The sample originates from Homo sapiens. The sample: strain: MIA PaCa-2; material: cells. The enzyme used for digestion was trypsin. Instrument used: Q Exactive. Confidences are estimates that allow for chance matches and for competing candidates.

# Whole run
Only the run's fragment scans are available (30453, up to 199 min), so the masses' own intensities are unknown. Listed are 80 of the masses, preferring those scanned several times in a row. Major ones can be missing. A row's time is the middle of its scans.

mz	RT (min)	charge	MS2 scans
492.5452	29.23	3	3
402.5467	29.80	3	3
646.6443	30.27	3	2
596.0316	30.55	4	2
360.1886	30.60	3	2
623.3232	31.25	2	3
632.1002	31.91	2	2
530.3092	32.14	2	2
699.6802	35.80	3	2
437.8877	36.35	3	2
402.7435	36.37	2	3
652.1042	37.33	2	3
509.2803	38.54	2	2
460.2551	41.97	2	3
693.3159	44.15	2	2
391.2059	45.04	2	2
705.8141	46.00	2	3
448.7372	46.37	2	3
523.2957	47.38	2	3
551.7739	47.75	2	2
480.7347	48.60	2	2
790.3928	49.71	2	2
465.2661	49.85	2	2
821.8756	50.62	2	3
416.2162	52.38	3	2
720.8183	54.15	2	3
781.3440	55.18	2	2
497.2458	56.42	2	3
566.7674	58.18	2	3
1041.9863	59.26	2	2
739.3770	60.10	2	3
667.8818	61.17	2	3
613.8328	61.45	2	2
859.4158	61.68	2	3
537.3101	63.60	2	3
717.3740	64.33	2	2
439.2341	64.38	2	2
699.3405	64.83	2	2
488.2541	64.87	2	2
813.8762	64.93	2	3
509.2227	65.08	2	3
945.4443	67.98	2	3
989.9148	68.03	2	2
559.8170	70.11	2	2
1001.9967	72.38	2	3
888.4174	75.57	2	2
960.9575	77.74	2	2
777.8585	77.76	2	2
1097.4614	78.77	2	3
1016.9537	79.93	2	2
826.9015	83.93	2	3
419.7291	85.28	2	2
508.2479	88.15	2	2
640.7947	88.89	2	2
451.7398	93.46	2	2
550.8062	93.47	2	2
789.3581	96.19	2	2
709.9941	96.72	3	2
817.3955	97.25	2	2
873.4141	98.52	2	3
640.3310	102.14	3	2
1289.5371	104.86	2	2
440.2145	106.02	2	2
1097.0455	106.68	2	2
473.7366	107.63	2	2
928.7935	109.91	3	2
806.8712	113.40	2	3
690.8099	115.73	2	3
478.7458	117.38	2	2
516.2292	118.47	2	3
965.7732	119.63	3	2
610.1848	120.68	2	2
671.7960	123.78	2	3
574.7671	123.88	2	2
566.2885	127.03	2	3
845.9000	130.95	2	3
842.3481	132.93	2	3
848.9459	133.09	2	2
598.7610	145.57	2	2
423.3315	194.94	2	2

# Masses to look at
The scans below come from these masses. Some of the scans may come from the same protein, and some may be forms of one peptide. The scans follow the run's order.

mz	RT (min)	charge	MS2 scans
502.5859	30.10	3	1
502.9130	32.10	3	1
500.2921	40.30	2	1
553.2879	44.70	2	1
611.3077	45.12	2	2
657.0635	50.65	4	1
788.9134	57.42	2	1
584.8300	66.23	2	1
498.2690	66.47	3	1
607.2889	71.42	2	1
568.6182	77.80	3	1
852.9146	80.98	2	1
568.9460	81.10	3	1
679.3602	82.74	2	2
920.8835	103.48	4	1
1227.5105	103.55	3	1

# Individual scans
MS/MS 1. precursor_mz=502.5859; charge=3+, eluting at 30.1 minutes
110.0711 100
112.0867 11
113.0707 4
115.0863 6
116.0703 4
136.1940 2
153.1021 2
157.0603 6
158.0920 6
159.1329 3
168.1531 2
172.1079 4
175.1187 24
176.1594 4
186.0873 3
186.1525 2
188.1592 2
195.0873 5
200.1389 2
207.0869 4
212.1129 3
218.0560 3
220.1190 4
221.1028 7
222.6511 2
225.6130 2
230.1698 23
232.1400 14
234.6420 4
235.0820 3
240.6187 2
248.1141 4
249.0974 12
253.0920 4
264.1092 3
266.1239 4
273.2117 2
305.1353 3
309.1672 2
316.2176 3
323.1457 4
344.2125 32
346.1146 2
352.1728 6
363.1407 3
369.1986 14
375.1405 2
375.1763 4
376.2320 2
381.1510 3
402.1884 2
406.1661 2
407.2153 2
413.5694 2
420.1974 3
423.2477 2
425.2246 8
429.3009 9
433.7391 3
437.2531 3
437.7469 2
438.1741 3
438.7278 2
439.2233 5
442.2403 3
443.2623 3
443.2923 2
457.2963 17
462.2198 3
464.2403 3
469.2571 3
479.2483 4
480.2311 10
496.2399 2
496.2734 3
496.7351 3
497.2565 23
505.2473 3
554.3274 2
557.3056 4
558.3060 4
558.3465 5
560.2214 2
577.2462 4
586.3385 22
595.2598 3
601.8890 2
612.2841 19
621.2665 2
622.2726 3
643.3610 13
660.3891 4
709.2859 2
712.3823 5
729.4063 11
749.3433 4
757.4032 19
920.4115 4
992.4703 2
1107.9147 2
Match: [TMT6plex]-NLEGNHDQHGR (high, 99%)
From: Dedicator of cytokinesis protein 7 (DOCK7, Q96N67)
Fragment ions: imm. H = 110.07 | imm. R-NH3 = 112.09 | y1-NH3+ = 158.09 | y1+ = 175.12 | internal HG = 195.09 | cleaved tag = 230.17 | y2+ = 232.14 | y4-NH3++ = 240.62 | internal HD = 253.09 | internal QH = 266.12 | a1+ = 316.22 | internal QHG = 323.15 | b1+ = 344.21 | y3-NH3+ = 352.17 | y3+ = 369.20 | y6++ = 375.18 | internal HDQ = 381.15 | a2+ = 429.30 | internal EGNH = 438.17 | b6-H2O++ = 438.73 | b6-NH3++ = 439.22 | b2+ = 457.30 | y4-H2O+ = 479.25 | y4-NH3+ = 480.23 | b7-H2O++ = 496.24 | b7-NH3++ = 496.74 | y4+ = 497.26 | b7++ = 505.25 | a3+ = 558.35 | b3+ = 586.34 | y5-NH3+ = 595.26 | y5+ = 612.28 | b4+ = 643.36 | a5+ = 729.41 | y6+ = 749.34 | b5+ = 757.40 | y8+ = 920.41 | b7-NH3+ = 992.47

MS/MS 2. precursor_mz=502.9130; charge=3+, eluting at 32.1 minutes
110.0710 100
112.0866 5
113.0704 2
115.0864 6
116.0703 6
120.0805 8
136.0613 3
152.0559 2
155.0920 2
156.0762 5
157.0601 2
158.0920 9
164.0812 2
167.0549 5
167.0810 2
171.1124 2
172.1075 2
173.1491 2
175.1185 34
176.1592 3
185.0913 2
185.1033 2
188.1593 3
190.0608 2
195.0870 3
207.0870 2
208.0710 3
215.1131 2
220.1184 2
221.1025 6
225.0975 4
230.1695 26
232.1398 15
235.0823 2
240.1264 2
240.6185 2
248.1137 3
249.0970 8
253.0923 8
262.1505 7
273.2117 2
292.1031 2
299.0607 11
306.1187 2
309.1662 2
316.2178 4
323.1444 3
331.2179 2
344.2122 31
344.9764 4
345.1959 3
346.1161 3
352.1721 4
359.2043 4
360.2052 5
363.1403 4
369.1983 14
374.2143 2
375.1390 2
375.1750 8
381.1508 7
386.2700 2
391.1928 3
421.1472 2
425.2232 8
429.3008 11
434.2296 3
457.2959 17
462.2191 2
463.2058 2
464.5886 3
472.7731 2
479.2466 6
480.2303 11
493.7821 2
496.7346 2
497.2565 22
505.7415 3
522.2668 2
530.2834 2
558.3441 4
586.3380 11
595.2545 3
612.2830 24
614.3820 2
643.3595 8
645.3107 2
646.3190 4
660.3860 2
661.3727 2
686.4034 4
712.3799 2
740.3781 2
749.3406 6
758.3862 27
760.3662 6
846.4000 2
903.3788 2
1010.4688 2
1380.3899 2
Compared with scan 1, the neutral mass is about 0.98 Da heavier. Shared peaks include scan 1's b4+, y1+, y2+, y3+, y4+, y5+, y6+ and y6++. Shifted by that mass, divided by the ion's charge: that scan's b5+ to 758.39, b7++ to 505.74.
Match: [TMT6plex]-NLEGN[Deamidated]HDQHGR (high, 99%)
From: Dedicator of cytokinesis protein 7 (DOCK7, Q96N67)
Fragment ions: imm. H = 110.07 | imm. R-NH3 = 112.09 | y1-NH3+ = 158.09 | y1+ = 175.12 | y3++ = 185.10 | internal HG = 195.09 | y2-NH3+ = 215.11 | internal N[Deamidated]H-CO = 225.10 | cleaved tag = 230.17 | y2+ = 232.14 | y4-NH3++ = 240.62 | internal N[Deamidated]H = 253.09 | a1+ = 316.22 | internal QHG = 323.14 | b1+ = 344.21 | y3-NH3+ = 352.17 | y3+ = 369.20 | y6++ = 375.18 | internal HDQ = 381.15 | a2+ = 429.30 | b2+ = 457.30 | y4-H2O+ = 479.25 | y4-NH3+ = 480.23 | b7-H2O++ = 496.73 | y4+ = 497.26 | b7++ = 505.74 | a3+ = 558.34 | b3+ = 586.34 | y5-NH3+ = 595.25 | y5+ = 612.28 | b4+ = 643.36 | b5-H2O+ = 740.38 | y6+ = 749.34 | b5+ = 758.39 | y8-H2O+ = 903.38 | b7+ = 1010.47

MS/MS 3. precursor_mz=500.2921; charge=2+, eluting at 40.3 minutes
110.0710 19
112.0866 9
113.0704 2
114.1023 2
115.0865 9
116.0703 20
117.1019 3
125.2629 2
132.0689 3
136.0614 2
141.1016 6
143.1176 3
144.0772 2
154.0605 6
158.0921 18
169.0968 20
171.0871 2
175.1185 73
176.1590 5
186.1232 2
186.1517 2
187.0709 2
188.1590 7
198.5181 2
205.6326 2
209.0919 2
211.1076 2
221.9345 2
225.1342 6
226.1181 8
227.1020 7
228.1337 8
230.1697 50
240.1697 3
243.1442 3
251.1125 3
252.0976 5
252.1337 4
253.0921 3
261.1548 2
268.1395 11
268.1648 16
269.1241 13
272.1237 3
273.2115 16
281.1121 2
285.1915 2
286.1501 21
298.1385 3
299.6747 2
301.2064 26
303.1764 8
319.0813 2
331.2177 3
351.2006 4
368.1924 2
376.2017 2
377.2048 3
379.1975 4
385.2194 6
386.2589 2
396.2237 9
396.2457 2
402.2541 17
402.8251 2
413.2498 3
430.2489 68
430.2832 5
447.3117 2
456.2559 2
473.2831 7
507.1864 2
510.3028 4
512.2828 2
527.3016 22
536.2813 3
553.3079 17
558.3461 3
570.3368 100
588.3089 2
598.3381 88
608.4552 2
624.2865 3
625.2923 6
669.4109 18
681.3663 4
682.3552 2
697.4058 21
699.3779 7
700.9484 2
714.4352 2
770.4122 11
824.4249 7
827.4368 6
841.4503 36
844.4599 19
Match: unidentified

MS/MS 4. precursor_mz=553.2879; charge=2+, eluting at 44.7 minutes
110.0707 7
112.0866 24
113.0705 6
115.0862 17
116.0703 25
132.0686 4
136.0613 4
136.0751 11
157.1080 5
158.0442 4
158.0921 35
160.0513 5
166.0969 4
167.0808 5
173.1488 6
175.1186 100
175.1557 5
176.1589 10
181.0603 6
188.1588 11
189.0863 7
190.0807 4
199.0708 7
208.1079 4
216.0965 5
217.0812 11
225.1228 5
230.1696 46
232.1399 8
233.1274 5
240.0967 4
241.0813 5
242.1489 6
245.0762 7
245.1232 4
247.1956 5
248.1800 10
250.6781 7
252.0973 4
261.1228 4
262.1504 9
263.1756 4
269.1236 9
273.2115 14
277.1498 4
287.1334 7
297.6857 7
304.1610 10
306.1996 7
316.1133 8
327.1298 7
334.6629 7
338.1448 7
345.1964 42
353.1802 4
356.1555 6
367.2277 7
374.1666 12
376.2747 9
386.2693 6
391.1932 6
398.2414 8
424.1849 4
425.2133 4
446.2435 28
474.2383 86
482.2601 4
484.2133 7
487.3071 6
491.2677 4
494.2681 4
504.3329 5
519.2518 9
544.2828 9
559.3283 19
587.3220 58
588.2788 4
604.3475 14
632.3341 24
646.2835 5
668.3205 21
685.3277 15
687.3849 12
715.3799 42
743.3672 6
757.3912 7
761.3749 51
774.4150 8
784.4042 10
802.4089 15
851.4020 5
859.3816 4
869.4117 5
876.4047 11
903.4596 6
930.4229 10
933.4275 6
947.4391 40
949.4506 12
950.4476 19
Match: [TMT6plex]-DELQSER (high, 99%)
From: Structural maintenance of chromosomes protein 3 (SMC3, Q9UQE7)
Fragment ions: imm. R-NH3 = 112.09 | y1-H2O+ = 157.11 | y1-NH3+ = 158.09 | y1+ = 175.12 | internal SE-CO = 189.09 | internal SE-H2O = 199.07 | internal QS = 216.10 | internal SE = 217.08 | cleaved tag = 230.17 | internal LQ = 242.15 | y2-NH3+ = 287.13 | y2+ = 304.16 | b1+ = 345.20 | y3-NH3+ = 374.17 | y3+ = 391.19 | a2+ = 446.24 | b2+ = 474.24 | y4+ = 519.25 | prec-H2O++ = 544.28 | a3+ = 559.33 | b3+ = 587.32 | y5+ = 632.33 | a4+ = 687.38 | b4+ = 715.38 | y6-H2O+ = 743.37 | y6+ = 761.37 | a5+ = 774.42 | b5-H2O+ = 784.40 | b5+ = 802.41

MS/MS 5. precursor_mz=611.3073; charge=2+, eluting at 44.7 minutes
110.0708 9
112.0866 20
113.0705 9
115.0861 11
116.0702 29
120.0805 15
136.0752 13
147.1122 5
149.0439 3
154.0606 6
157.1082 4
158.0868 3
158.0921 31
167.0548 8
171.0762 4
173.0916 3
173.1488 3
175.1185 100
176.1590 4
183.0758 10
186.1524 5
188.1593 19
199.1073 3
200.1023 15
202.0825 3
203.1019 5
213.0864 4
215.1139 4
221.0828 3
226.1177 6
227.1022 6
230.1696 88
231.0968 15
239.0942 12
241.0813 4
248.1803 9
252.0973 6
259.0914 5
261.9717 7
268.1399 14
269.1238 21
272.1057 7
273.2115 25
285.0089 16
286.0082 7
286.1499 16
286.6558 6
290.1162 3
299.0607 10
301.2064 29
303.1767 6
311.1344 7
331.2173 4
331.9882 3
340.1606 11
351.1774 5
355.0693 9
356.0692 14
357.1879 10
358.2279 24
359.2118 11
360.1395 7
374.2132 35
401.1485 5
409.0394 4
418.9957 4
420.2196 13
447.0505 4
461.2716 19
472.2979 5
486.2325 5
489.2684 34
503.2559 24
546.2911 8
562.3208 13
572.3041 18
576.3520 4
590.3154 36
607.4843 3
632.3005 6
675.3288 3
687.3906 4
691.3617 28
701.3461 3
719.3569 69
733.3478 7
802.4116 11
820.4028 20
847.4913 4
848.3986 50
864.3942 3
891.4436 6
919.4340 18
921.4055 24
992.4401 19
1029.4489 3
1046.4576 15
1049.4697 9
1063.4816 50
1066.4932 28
Match: [TMT6plex]-AGMTEEAQR (high, 99%)
From: Nuclear pore complex protein Nup107 (NUP107, P57740)
Fragment ions: imm. R-NH3 = 112.09 | y1-H2O+ = 157.11 | y1-NH3+ = 158.09 | y1+ = 175.12 | internal AQ = 200.10 | internal TE-CO = 203.10 | internal TE-H2O = 213.09 | cleaved tag = 230.17 | internal TE = 231.10 | internal EE-H2O = 241.08 | internal EE = 259.09 | internal GMT-H2O = 272.11 | a1+ = 273.21 | y2-NH3+ = 286.15 | internal GMT = 290.12 | b1+ = 301.21 | y2+ = 303.18 | y3-NH3+ = 357.19 | b2+ = 358.23 | internal TEE = 360.14 | y3+ = 374.21 | a3+ = 461.27 | y4-NH3+ = 486.23 | b3+ = 489.27 | y4+ = 503.26 | a4+ = 562.32 | b4-H2O+ = 572.30 | b4+ = 590.32 | y5+ = 632.30 | a5+ = 691.36 | b5-H2O+ = 701.35 | b5+ = 719.36 | y6+ = 733.35 | a6+ = 820.40 | b6+ = 848.40 | a7+ = 891.44 | b7+ = 919.43 | y8+ = 921.41

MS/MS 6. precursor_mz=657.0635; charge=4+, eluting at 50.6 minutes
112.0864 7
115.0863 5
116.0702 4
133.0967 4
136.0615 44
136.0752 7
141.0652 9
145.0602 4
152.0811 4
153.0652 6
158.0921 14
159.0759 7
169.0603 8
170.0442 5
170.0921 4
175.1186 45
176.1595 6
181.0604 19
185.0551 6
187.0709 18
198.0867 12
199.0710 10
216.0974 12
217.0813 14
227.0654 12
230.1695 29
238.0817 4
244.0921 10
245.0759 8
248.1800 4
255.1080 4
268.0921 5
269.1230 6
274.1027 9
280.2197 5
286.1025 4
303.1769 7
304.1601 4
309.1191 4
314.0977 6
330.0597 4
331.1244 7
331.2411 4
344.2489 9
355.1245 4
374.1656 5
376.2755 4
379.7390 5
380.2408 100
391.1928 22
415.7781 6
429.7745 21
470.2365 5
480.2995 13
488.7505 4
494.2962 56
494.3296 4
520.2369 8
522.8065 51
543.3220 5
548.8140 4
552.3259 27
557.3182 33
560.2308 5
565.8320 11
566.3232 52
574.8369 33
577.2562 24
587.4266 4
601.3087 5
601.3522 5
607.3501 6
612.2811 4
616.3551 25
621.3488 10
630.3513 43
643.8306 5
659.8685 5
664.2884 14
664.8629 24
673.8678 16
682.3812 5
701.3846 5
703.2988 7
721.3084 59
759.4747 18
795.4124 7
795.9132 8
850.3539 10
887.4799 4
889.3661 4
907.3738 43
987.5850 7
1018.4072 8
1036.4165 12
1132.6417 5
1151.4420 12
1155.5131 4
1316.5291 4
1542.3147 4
Match: [TMT6plex]-K[TMT6plex]GDVEGSQSQDEGEGSGESER (high, 99%)
From: Structural maintenance of chromosomes protein 3 (SMC3, Q9UQE7)
Fragment ions: imm. R-NH3 = 112.09 | internal GS = 145.06 | y1-NH3+ = 158.09 | internal EG-CO = 159.08 | internal EG-H2O = 169.06 | y1+ = 175.12 | internal EG = 187.07 | internal SQ-H2O = 198.09 | internal ES-H2O = 199.07 | internal SQ = 216.10 | internal ES = 217.08 | internal DE-H2O = 227.07 | cleaved tag = 230.17 | internal QD = 244.09 | internal DE = 245.08 | internal EGS = 274.10 | y2+ = 304.16 | internal SQD = 331.12 | y3-NH3+ = 374.17 | b3++ = 380.24 | y3+ = 391.19 | b4++ = 429.77 | b5++ = 494.30 | y4+ = 520.24 | b6++ = 522.81 | b7-H2O++ = 557.32 | y5-NH3+ = 560.23 | b7++ = 566.32 | y5+ = 577.26 | b1+ = 587.43 | b8-H2O++ = 621.35 | b8++ = 630.35 | y6+ = 664.29 | b9-H2O++ = 664.86 | b9++ = 673.87 | y7-H2O+ = 703.30 | y7+ = 721.31 | b3+ = 759.47 | b11++ = 795.41 | b11++ M+1 = 795.91 | y8+ = 850.35 | y9-H2O+ = 889.37 | y9+ = 907.37 | b5+ = 987.59 | y10-H2O+ = 1018.41 | y10+ = 1036.42 | y11+ = 1151.44

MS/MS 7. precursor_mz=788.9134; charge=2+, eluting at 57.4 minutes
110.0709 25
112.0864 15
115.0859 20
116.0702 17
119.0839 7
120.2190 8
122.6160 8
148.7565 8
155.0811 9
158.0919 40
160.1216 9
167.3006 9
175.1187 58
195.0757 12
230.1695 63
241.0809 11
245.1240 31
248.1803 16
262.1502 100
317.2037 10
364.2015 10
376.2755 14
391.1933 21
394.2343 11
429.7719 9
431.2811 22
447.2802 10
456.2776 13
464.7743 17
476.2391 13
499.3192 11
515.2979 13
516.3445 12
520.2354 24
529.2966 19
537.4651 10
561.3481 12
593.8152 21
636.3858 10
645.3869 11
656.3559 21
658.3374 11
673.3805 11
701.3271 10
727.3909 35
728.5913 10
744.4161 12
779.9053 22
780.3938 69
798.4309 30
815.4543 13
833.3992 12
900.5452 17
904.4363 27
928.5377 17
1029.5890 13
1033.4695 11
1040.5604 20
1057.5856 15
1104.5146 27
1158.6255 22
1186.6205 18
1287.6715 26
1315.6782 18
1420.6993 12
Match: [TMT6plex]-SRAEAALEEESR (high, 99%)
From: SWI/SNF-related matrix-associated actin-dependent regulator of chromatin subfamily E member 1 (SMARCE1, Q969G3)
Fragment ions: imm. R-NH3 = 112.09 | y1-NH3+ = 158.09 | y1+ = 175.12 | cleaved tag = 230.17 | y2-NH3+ = 245.12 | y2+ = 262.15 | b1+ = 317.20 | y3+ = 391.19 | b2-NH3+ = 456.28 | b7++ = 464.77 | a3+ = 516.34 | y4+ = 520.24 | b8++ = 529.30 | b9++ = 593.82 | a4+ = 645.39 | b4-NH3+ = 656.36 | b10++ = 658.34 | b4+ = 673.38 | b5-NH3+ = 727.39 | b5+ = 744.42 | prec-H2O++ = 779.91 | prec-NH3++ = 780.39 | b6-NH3+ = 798.43 | b6+ = 815.45 | y7+ = 833.40 | a7+ = 900.55 | y8+ = 904.44 | b7+ = 928.54 | a8+ = 1029.59 | y9+ = 1033.47 | b8-NH3+ = 1040.56 | b8+ = 1057.59 | y10+ = 1104.51 | a9+ = 1158.63 | b9+ = 1186.62 | a10+ = 1287.67 | b10+ = 1315.68

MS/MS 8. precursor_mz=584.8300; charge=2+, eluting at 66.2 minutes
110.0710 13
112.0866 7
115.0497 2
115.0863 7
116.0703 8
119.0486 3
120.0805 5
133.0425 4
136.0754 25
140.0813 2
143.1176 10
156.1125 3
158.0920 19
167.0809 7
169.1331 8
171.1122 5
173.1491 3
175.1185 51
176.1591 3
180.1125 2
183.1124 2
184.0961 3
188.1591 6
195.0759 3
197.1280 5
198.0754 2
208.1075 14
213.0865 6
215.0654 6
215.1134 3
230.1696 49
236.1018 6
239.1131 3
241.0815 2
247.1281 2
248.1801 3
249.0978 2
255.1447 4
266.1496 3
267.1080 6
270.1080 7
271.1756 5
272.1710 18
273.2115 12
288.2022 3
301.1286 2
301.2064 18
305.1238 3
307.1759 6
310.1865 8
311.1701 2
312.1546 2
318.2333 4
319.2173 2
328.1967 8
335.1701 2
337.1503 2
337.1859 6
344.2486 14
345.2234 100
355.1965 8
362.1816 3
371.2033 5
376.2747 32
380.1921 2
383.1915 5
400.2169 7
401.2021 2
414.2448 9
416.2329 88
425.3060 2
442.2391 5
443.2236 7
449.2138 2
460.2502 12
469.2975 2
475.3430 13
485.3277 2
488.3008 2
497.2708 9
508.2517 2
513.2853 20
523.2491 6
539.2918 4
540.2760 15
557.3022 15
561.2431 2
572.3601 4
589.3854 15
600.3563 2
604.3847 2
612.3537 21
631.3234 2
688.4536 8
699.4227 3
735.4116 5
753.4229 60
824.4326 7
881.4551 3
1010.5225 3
Match: [TMT6plex]-ADPVPN[Deamidated]GLR (high, 99%)
From: Sodium-dependent phosphate transporter 1 (SLC20A1, Q8WUM9)
Fragment ions: imm. R-NH3 = 112.09 | internal GL-CO = 143.12 | y1-NH3+ = 158.09 | internal PV-CO = 169.13 | internal GL = 171.11 | y1+ = 175.12 | internal PV = 197.13 | internal DP = 213.09 | cleaved tag = 230.17 | internal PN[Deamidated]G = 270.11 | y2-NH3+ = 271.18 | a1+ = 273.21 | y2+ = 288.20 | b1+ = 301.21 | internal DPV = 312.15 | y3-NH3+ = 328.20 | y3+ = 345.22 | internal PN[Deamidated]GL = 383.19 | b2+ = 416.23 | y4-H2O+ = 442.24 | y4-NH3+ = 443.22 | y4+ = 460.25 | b3+ = 513.29 | y5-NH3+ = 540.28 | y5+ = 557.30 | b4+ = 612.35 | y7+ = 753.42 | b6+ = 824.43 | b7+ = 881.46

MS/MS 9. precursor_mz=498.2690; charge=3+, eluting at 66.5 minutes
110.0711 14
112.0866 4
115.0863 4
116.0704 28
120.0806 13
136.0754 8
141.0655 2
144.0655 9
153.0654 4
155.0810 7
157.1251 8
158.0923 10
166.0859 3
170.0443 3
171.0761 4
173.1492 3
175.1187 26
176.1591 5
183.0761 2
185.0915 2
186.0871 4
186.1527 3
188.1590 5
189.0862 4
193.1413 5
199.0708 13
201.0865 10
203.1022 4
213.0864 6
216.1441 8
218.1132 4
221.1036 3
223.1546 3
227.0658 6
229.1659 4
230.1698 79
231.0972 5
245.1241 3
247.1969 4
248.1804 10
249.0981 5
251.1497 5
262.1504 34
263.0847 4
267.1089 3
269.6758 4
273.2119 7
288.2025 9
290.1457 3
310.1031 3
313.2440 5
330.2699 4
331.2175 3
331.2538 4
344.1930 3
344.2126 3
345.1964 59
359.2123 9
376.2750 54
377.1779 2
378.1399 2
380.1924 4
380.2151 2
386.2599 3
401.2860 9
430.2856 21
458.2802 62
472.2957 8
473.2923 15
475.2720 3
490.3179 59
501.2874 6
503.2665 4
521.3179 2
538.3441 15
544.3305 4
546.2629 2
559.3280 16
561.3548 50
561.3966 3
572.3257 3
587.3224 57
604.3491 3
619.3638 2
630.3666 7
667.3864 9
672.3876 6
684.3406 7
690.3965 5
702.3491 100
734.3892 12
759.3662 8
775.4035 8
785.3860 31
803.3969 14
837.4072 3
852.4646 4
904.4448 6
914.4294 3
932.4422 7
Match: [TMT6plex]-DLEDTEANK[TMT6plex] (high, 99%)
From: Structural maintenance of chromosomes protein 3 (SMC3, Q9UQE7)
Fragment ions: internal AN-CO = 158.09 | internal EA-H2O = 183.08 | internal AN = 186.09 | internal EA = 201.09 | internal TE-CO = 203.10 | internal TE-H2O = 213.09 | cleaved tag = 230.17 | internal TE = 231.10 | b1+ = 345.20 | y1+ = 376.28 | a2+ = 430.29 | b2+ = 458.28 | y2-NH3+ = 473.29 | y2+ = 490.32 | y3-NH3+ = 544.33 | a3+ = 559.33 | y3+ = 561.35 | b3+ = 587.32 | y4-H2O+ = 672.39 | b4-H2O+ = 684.34 | y4+ = 690.40 | b4+ = 702.35 | a5+ = 775.40 | b5-H2O+ = 785.39 | b5+ = 803.40 | a6+ = 904.44 | b6-H2O+ = 914.43 | b6+ = 932.44

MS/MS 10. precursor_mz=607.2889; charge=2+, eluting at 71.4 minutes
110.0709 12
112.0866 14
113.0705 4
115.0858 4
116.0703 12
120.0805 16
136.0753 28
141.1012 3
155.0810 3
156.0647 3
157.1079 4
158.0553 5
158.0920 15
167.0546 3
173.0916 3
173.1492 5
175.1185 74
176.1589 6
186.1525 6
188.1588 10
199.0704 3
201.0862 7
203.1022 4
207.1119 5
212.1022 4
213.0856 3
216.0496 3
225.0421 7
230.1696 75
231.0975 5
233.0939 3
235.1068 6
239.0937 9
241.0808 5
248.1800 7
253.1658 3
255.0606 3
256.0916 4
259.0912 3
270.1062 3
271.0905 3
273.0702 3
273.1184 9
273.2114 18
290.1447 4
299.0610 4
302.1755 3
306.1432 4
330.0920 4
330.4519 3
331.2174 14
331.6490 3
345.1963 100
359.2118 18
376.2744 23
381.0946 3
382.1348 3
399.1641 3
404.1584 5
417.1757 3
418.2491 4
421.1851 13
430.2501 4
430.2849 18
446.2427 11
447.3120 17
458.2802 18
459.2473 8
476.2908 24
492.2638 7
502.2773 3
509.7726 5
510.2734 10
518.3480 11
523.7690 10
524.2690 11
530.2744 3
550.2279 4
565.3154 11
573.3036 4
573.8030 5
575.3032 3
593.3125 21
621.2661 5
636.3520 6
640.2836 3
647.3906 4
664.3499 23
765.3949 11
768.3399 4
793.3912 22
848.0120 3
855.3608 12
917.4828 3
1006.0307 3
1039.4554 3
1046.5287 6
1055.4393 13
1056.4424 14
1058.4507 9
Match: [TMT6plex]-ESFAEMN[Deamidated]R (high, 99%)
From: Cytochrome c oxidase subunit 4 isoform 1, mitochondrial (COX4I1, P13073)
Fragment ions: imm. R-NH3 = 112.09 | imm. F = 120.08 | y1-H2O+ = 157.11 | y1-NH3+ = 158.09 | y1+ = 175.12 | cleaved tag = 230.17 | y2-NH3+ = 273.12 | y2+ = 290.14 | internal SFA = 306.14 | a1+ = 331.22 | b1+ = 359.21 | y3-NH3+ = 404.16 | a2+ = 418.25 | y3+ = 421.19 | b2+ = 446.24 | y4+ = 550.23 | a3+ = 565.32 | b3-H2O+ = 575.30 | b3+ = 593.31 | y5+ = 621.27 | a4+ = 636.35 | b4+ = 664.35 | a5+ = 765.39 | y6+ = 768.34 | b5+ = 793.39 | y7+ = 855.36 | b7+ = 1039.46

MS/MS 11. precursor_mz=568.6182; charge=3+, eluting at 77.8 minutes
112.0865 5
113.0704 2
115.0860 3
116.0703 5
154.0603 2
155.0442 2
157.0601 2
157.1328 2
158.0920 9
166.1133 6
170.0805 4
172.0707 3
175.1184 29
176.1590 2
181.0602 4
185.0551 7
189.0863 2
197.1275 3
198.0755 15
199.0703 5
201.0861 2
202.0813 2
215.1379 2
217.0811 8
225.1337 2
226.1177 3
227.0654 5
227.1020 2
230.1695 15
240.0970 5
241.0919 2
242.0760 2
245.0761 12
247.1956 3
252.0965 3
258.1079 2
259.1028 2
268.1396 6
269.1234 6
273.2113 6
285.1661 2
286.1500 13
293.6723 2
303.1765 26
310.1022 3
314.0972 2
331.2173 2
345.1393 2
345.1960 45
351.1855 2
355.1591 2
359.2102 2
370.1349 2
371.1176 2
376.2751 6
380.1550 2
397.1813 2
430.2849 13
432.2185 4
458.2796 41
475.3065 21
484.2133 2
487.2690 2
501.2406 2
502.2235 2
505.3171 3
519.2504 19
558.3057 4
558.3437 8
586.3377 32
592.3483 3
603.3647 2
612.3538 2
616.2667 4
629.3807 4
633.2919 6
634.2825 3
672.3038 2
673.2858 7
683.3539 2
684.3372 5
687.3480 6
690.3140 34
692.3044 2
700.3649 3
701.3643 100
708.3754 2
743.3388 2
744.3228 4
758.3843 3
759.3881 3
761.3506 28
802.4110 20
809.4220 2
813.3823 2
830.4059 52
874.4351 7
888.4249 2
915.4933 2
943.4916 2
Match: [TMT6plex]-DLQDELAGNSEQR (high, 99%)
From: Structural maintenance of chromosomes protein 3 (SMC3, Q9UQE7)
Fragment ions: imm. R-NH3 = 112.09 | y1-NH3+ = 158.09 | internal GN = 172.07 | y1+ = 175.12 | internal SE-CO = 189.09 | internal SE-H2O = 199.07 | internal NS = 202.08 | internal SE = 217.08 | internal DE-H2O = 227.07 | cleaved tag = 230.17 | internal EQ-H2O = 240.10 | internal GNS-H2O = 241.09 | internal DE = 245.08 | internal EQ = 258.11 | internal GNS = 259.10 | y2-H2O+ = 285.17 | y2-NH3+ = 286.15 | y2+ = 303.18 | internal SEQ = 345.14 | b1+ = 345.20 | a2+ = 430.28 | y3+ = 432.22 | b2+ = 458.28 | y4-H2O+ = 501.24 | y4-NH3+ = 502.22 | y4+ = 519.25 | a3+ = 558.34 | b3+ = 586.34 | y5-NH3+ = 616.27 | y5+ = 633.29 | y6-H2O+ = 672.30 | y6-NH3+ = 673.29 | b4-H2O+ = 683.35 | b4-NH3+ = 684.34 | y6+ = 690.31 | b4+ = 701.36 | y7-H2O+ = 743.34 | y7-NH3+ = 744.32 | y7+ = 761.35 | a5+ = 802.41 | b5-NH3+ = 813.38 | b5+ = 830.41 | y8+ = 874.44 | a6+ = 915.49 | b6+ = 943.49

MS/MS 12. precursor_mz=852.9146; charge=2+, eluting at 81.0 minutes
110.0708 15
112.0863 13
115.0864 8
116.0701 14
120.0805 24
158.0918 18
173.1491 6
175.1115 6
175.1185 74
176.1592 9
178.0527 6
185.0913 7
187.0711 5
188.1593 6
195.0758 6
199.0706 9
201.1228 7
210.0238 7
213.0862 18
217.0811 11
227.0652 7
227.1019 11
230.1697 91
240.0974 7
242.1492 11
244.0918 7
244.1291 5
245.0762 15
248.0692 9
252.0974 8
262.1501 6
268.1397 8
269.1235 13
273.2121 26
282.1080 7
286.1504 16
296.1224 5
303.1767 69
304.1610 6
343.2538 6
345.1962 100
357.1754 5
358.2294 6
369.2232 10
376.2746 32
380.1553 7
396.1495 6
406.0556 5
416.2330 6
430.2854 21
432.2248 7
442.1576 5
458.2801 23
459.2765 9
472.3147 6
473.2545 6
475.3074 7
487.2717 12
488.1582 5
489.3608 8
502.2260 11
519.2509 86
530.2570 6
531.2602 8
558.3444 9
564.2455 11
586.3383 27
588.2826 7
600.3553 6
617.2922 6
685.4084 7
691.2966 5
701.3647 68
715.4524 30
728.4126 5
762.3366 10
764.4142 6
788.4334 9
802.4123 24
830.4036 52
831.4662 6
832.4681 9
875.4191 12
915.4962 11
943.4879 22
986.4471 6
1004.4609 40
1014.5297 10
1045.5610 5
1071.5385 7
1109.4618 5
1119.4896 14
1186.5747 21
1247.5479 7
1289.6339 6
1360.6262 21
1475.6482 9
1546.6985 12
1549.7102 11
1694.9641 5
Relative to scan 11, this peptide measures about 0.98 Da heavier. Recurring here: scan 11's b2+, b3+, b4+, b5+, b6+, y1+, y2+ and y4+. Shifted by that mass: scan 11's y6+ to 691.30, y7+ to 762.34, y8+ to 875.42.
Match: [TMT6plex]-DLQDELAGN[Deamidated]SEQR (high, 99%)
From: Structural maintenance of chromosomes protein 3 (SMC3, Q9UQE7)
Fragment ions: imm. R-NH3 = 112.09 | y1-NH3+ = 158.09 | y1+ = 175.12 | internal SE-H2O = 199.07 | internal SE = 217.08 | internal DE-H2O = 227.07 | cleaved tag = 230.17 | internal LQ = 242.15 | internal QD = 244.09 | internal DE = 245.08 | y2-NH3+ = 286.15 | y2+ = 303.18 | b1+ = 345.20 | internal LQD = 357.18 | a2+ = 430.29 | b2+ = 458.28 | y4-NH3+ = 502.23 | y4+ = 519.25 | a3+ = 558.34 | b3+ = 586.34 | y6+ = 691.30 | b4+ = 701.36 | y7+ = 762.34 | a5+ = 802.41 | b5+ = 830.40 | y8+ = 875.42 | a6+ = 915.50 | b6+ = 943.49 | y9-H2O+ = 986.45 | y9+ = 1004.46 | b7+ = 1014.53 | y10+ = 1119.49 | b9+ = 1186.57 | y11+ = 1247.55 | y12+ = 1360.63

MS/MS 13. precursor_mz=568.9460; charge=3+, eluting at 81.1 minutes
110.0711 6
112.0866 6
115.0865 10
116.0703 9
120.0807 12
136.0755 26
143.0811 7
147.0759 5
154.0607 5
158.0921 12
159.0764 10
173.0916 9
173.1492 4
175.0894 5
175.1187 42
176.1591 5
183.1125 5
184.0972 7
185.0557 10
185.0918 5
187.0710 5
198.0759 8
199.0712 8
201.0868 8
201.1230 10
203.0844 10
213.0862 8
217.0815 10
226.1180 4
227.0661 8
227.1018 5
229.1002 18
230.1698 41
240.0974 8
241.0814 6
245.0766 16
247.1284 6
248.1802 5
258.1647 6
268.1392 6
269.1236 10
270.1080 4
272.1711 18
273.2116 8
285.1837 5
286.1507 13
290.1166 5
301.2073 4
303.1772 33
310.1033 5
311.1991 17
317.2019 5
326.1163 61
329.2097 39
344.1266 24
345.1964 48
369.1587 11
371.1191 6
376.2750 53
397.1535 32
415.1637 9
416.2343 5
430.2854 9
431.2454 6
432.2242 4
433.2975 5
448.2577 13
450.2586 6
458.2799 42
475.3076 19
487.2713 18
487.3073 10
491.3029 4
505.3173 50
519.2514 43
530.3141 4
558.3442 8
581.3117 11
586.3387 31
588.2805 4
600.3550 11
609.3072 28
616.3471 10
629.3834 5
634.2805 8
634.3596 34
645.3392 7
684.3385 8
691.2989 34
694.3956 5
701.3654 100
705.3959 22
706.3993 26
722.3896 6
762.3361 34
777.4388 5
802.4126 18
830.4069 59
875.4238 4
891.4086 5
The same neutral mass as scan 12, in a different charge state and at about the same time. The peaks in common include scan 12's b4+, b5+, y1+, y2+, y4+, y6+, y7+ and y8+.
Match: [TMT6plex]-DLQDELAGN[Deamidated]SEQR (high, 99%)
From: Structural maintenance of chromosomes protein 3 (SMC3, Q9UQE7)
Fragment ions: imm. R-NH3 = 112.09 | y1-NH3+ = 158.09 | y1+ = 175.12 | cleaved tag = 230.17 | y2-NH3+ = 286.15 | y2+ = 303.18 | a1+ = 317.20 | b1+ = 345.20 | a2+ = 430.29 | y3+ = 432.22 | b2+ = 458.28 | y4+ = 519.25 | a3+ = 558.34 | b3+ = 586.34 | y5+ = 634.28 | b4-NH3+ = 684.34 | y6+ = 691.30 | b4+ = 701.37 | y7+ = 762.34 | a5+ = 802.41 | b5+ = 830.41 | y8+ = 875.42

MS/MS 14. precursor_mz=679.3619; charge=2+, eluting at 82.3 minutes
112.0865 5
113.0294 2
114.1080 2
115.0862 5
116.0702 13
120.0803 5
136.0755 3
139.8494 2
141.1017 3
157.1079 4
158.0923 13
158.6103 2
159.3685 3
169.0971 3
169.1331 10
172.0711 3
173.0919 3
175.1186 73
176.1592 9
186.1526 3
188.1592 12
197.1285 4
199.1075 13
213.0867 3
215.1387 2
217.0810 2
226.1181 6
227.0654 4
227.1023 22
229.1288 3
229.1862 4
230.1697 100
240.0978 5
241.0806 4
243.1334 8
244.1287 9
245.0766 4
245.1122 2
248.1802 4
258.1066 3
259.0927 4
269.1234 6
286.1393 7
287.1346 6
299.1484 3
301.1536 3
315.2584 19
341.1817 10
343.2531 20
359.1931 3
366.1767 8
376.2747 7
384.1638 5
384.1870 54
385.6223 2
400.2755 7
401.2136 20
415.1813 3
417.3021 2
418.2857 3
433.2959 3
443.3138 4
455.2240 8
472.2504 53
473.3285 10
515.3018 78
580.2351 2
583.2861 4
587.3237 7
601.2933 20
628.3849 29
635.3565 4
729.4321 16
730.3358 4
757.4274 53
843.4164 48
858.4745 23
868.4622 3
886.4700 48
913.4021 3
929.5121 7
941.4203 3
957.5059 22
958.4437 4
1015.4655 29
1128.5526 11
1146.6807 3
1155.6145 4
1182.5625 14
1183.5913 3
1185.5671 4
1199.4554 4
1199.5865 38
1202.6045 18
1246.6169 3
Match: [TMT6plex]-LGDLEEAPER (high, 99%)
From: Sodium-dependent phosphate transporter 1 (SLC20A1, Q8WUM9)
Fragment ions: imm. R-NH3 = 112.09 | internal AP-CO = 141.10 | y1-H2O+ = 157.11 | y1-NH3+ = 158.09 | internal AP = 169.10 | y1+ = 175.12 | internal PE-CO = 199.11 | internal LE-CO = 215.14 | internal PE = 227.10 | cleaved tag = 230.17 | internal EE-H2O = 241.08 | internal LE = 243.13 | internal EE = 259.09 | internal GDL = 286.14 | y2-NH3+ = 287.13 | y5++ = 301.15 | a1+ = 315.26 | b1+ = 343.25 | y3-NH3+ = 384.19 | b2+ = 400.28 | y3+ = 401.21 | internal GDLE = 415.18 | y4-NH3+ = 455.22 | y4+ = 472.25 | b3+ = 515.30 | y5-H2O+ = 583.29 | y5+ = 601.29 | b4+ = 628.38 | a5+ = 729.43 | y6+ = 730.34 | b5+ = 757.43 | y7+ = 843.42 | a6+ = 858.47 | b6-H2O+ = 868.46 | b6+ = 886.47 | a7+ = 929.51 | y8-NH3+ = 941.42 | b7+ = 957.51 | y8+ = 958.44 | y9+ = 1015.47 | a9+ = 1155.61 | b9+ = 1183.59

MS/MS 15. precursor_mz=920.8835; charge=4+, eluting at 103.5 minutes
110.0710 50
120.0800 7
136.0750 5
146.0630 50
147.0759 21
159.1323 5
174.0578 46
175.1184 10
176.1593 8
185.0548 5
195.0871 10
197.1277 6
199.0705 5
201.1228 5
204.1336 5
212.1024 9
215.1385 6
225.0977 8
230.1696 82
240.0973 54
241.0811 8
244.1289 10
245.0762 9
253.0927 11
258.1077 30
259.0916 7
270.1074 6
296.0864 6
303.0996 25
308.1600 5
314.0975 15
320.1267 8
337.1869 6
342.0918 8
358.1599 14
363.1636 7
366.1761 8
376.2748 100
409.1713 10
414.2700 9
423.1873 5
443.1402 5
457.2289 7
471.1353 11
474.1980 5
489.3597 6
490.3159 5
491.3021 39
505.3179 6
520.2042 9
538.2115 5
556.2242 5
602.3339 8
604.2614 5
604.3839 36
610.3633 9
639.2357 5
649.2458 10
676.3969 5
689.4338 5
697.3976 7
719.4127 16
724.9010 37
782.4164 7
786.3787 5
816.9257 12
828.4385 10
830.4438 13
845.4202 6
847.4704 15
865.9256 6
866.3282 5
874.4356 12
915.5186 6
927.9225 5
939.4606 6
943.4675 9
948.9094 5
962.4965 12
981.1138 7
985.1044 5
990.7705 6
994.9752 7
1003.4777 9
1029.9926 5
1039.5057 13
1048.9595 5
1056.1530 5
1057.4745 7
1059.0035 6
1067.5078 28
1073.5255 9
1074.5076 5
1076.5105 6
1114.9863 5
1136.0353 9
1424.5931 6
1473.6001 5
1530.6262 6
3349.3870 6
Match: [Acetyl]-MEQLS[Phospho]DEEIDHGAEEDS[Phospho]DK[TMT6plex]EDQDLDK[TMT6plex] (high, 99%)
From: Ras-associated and pleckstrin homology domains-containing protein 1 (RAPH1, Q70E73)
Fragment ions: imm. H = 110.07 | a1+ = 146.06 | b1+ = 174.06 | internal HG = 195.09 | internal DH-CO = 225.10 | cleaved tag = 230.17 | internal EQ-H2O = 240.10 | internal EE-H2O = 241.08 | internal DE = 245.08 | internal DH = 253.09 | internal EQ = 258.11 | internal EE = 259.09 | b2+ = 303.10 | internal EID = 358.16 | internal IDH = 366.18 | y1+ = 376.27 | y2+ = 491.30 | internal DK[TMT6plex]E = 602.33 | y3+ = 604.38 | y4+ = 719.41 | y8++ = 724.90 | y9++ = 782.42 | y10-H3PO4++ = 816.93 | y5-NH3+ = 830.44 | y5+ = 847.47 | y11-H3PO4++ = 874.44 | y6+ = 962.50 | y21+++ = 990.77 | y13-H3PO4++ = 1003.48 | y15-H3PO4++ = 1067.51 | y7-H2O+ = 1073.53 | y7-NH3+ = 1074.51 | y16-H3PO4++ = 1136.04

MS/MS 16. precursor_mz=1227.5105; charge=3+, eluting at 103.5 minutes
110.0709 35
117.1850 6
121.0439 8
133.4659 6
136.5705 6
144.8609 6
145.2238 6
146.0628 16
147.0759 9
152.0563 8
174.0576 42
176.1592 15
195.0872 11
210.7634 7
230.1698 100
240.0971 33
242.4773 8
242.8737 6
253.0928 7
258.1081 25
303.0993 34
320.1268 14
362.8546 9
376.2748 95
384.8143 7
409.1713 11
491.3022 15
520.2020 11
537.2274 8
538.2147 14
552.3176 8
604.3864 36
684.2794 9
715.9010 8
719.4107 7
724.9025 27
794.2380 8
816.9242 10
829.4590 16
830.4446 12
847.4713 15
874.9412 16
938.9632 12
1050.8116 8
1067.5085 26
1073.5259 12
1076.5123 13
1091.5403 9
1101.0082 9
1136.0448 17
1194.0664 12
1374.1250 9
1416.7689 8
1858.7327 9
Same neutral mass as scan 15, at another charge and at about the same time. The peaks in common include that scan's b1+, b2+, y1+, y2+, y3+, y4+, y5+ and y8++.
Match: [Acetyl]-MEQLS[Phospho]DEEIDHGAEEDS[Phospho]DK[TMT6plex]EDQDLDK[TMT6plex] (high, 99%)
From: Ras-associated and pleckstrin homology domains-containing protein 1 (RAPH1, Q70E73)
Fragment ions: imm. H = 110.07 | a1+ = 146.06 | b1+ = 174.06 | internal HG = 195.09 | cleaved tag = 230.17 | internal EQ-H2O = 240.10 | internal DH = 253.09 | internal EQ = 258.11 | b2+ = 303.10 | y1+ = 376.27 | y2+ = 491.30 | y3+ = 604.39 | y8-H2O++ = 715.90 | y4+ = 719.41 | y8++ = 724.90 | y10-H3PO4++ = 816.92 | y5-H2O+ = 829.46 | y5-NH3+ = 830.44 | y5+ = 847.47 | y12-H3PO4++ = 938.96 | y15-H3PO4++ = 1067.51 | y7-H2O+ = 1073.53 | y7+ = 1091.54 | y16-H3PO4++ = 1136.04

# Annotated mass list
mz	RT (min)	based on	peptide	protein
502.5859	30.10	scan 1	[TMT6plex]-NLEGNHDQHGR	DOCK7
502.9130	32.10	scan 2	[TMT6plex]-NLEGN[Deamidated]HDQHGR	DOCK7
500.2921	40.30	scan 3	unknown	-
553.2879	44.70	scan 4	[TMT6plex]-DELQSER	SMC3
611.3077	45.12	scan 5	[TMT6plex]-AGMTEEAQR	NUP107
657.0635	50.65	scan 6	[TMT6plex]-K[TMT6plex]GDVEGSQSQDEGEGSGESER	SMC3
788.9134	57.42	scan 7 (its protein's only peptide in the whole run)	[TMT6plex]-SRAEAALEEESR	SMARCE1 (rests on one peptide)
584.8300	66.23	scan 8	[TMT6plex]-ADPVPN[Deamidated]GLR	SLC20A1
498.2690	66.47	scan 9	[TMT6plex]-DLEDTEANK[TMT6plex]	SMC3
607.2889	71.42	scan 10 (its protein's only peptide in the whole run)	[TMT6plex]-ESFAEMN[Deamidated]R	COX4I1 (rests on one peptide)
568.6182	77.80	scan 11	[TMT6plex]-DLQDELAGNSEQR	SMC3
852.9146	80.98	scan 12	[TMT6plex]-DLQDELAGN[Deamidated]SEQR	SMC3
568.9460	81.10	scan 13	[TMT6plex]-DLQDELAGN[Deamidated]SEQR	SMC3
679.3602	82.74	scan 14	[TMT6plex]-LGDLEEAPER	SLC20A1
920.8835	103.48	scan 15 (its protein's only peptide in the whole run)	[Acetyl]-MEQLS[Phospho]DEEIDHGAEEDS[Phospho]DK[TMT6plex]EDQDLDK[TMT6plex]	RAPH1 (rests on one peptide)
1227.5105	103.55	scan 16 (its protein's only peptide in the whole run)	[Acetyl]-MEQLS[Phospho]DEEIDHGAEEDS[Phospho]DK[TMT6plex]EDQDLDK[TMT6plex]	RAPH1 (rests on one peptide)

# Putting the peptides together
- Scans 4, 6, 9, 11, 12 and 13: 4 peptides of Structural maintenance of chromosomes protein 3 (SMC3, Q9UQE7). These scans cover residues 311-323, 419-427, 463-469 and 1059-1079 of its 1217 residues.
- Scans 8 and 14: 2 peptides of Sodium-dependent phosphate transporter 1 (SLC20A1, Q8WUM9). These scans cover residues 188-196 and 321-330 of its 679 residues.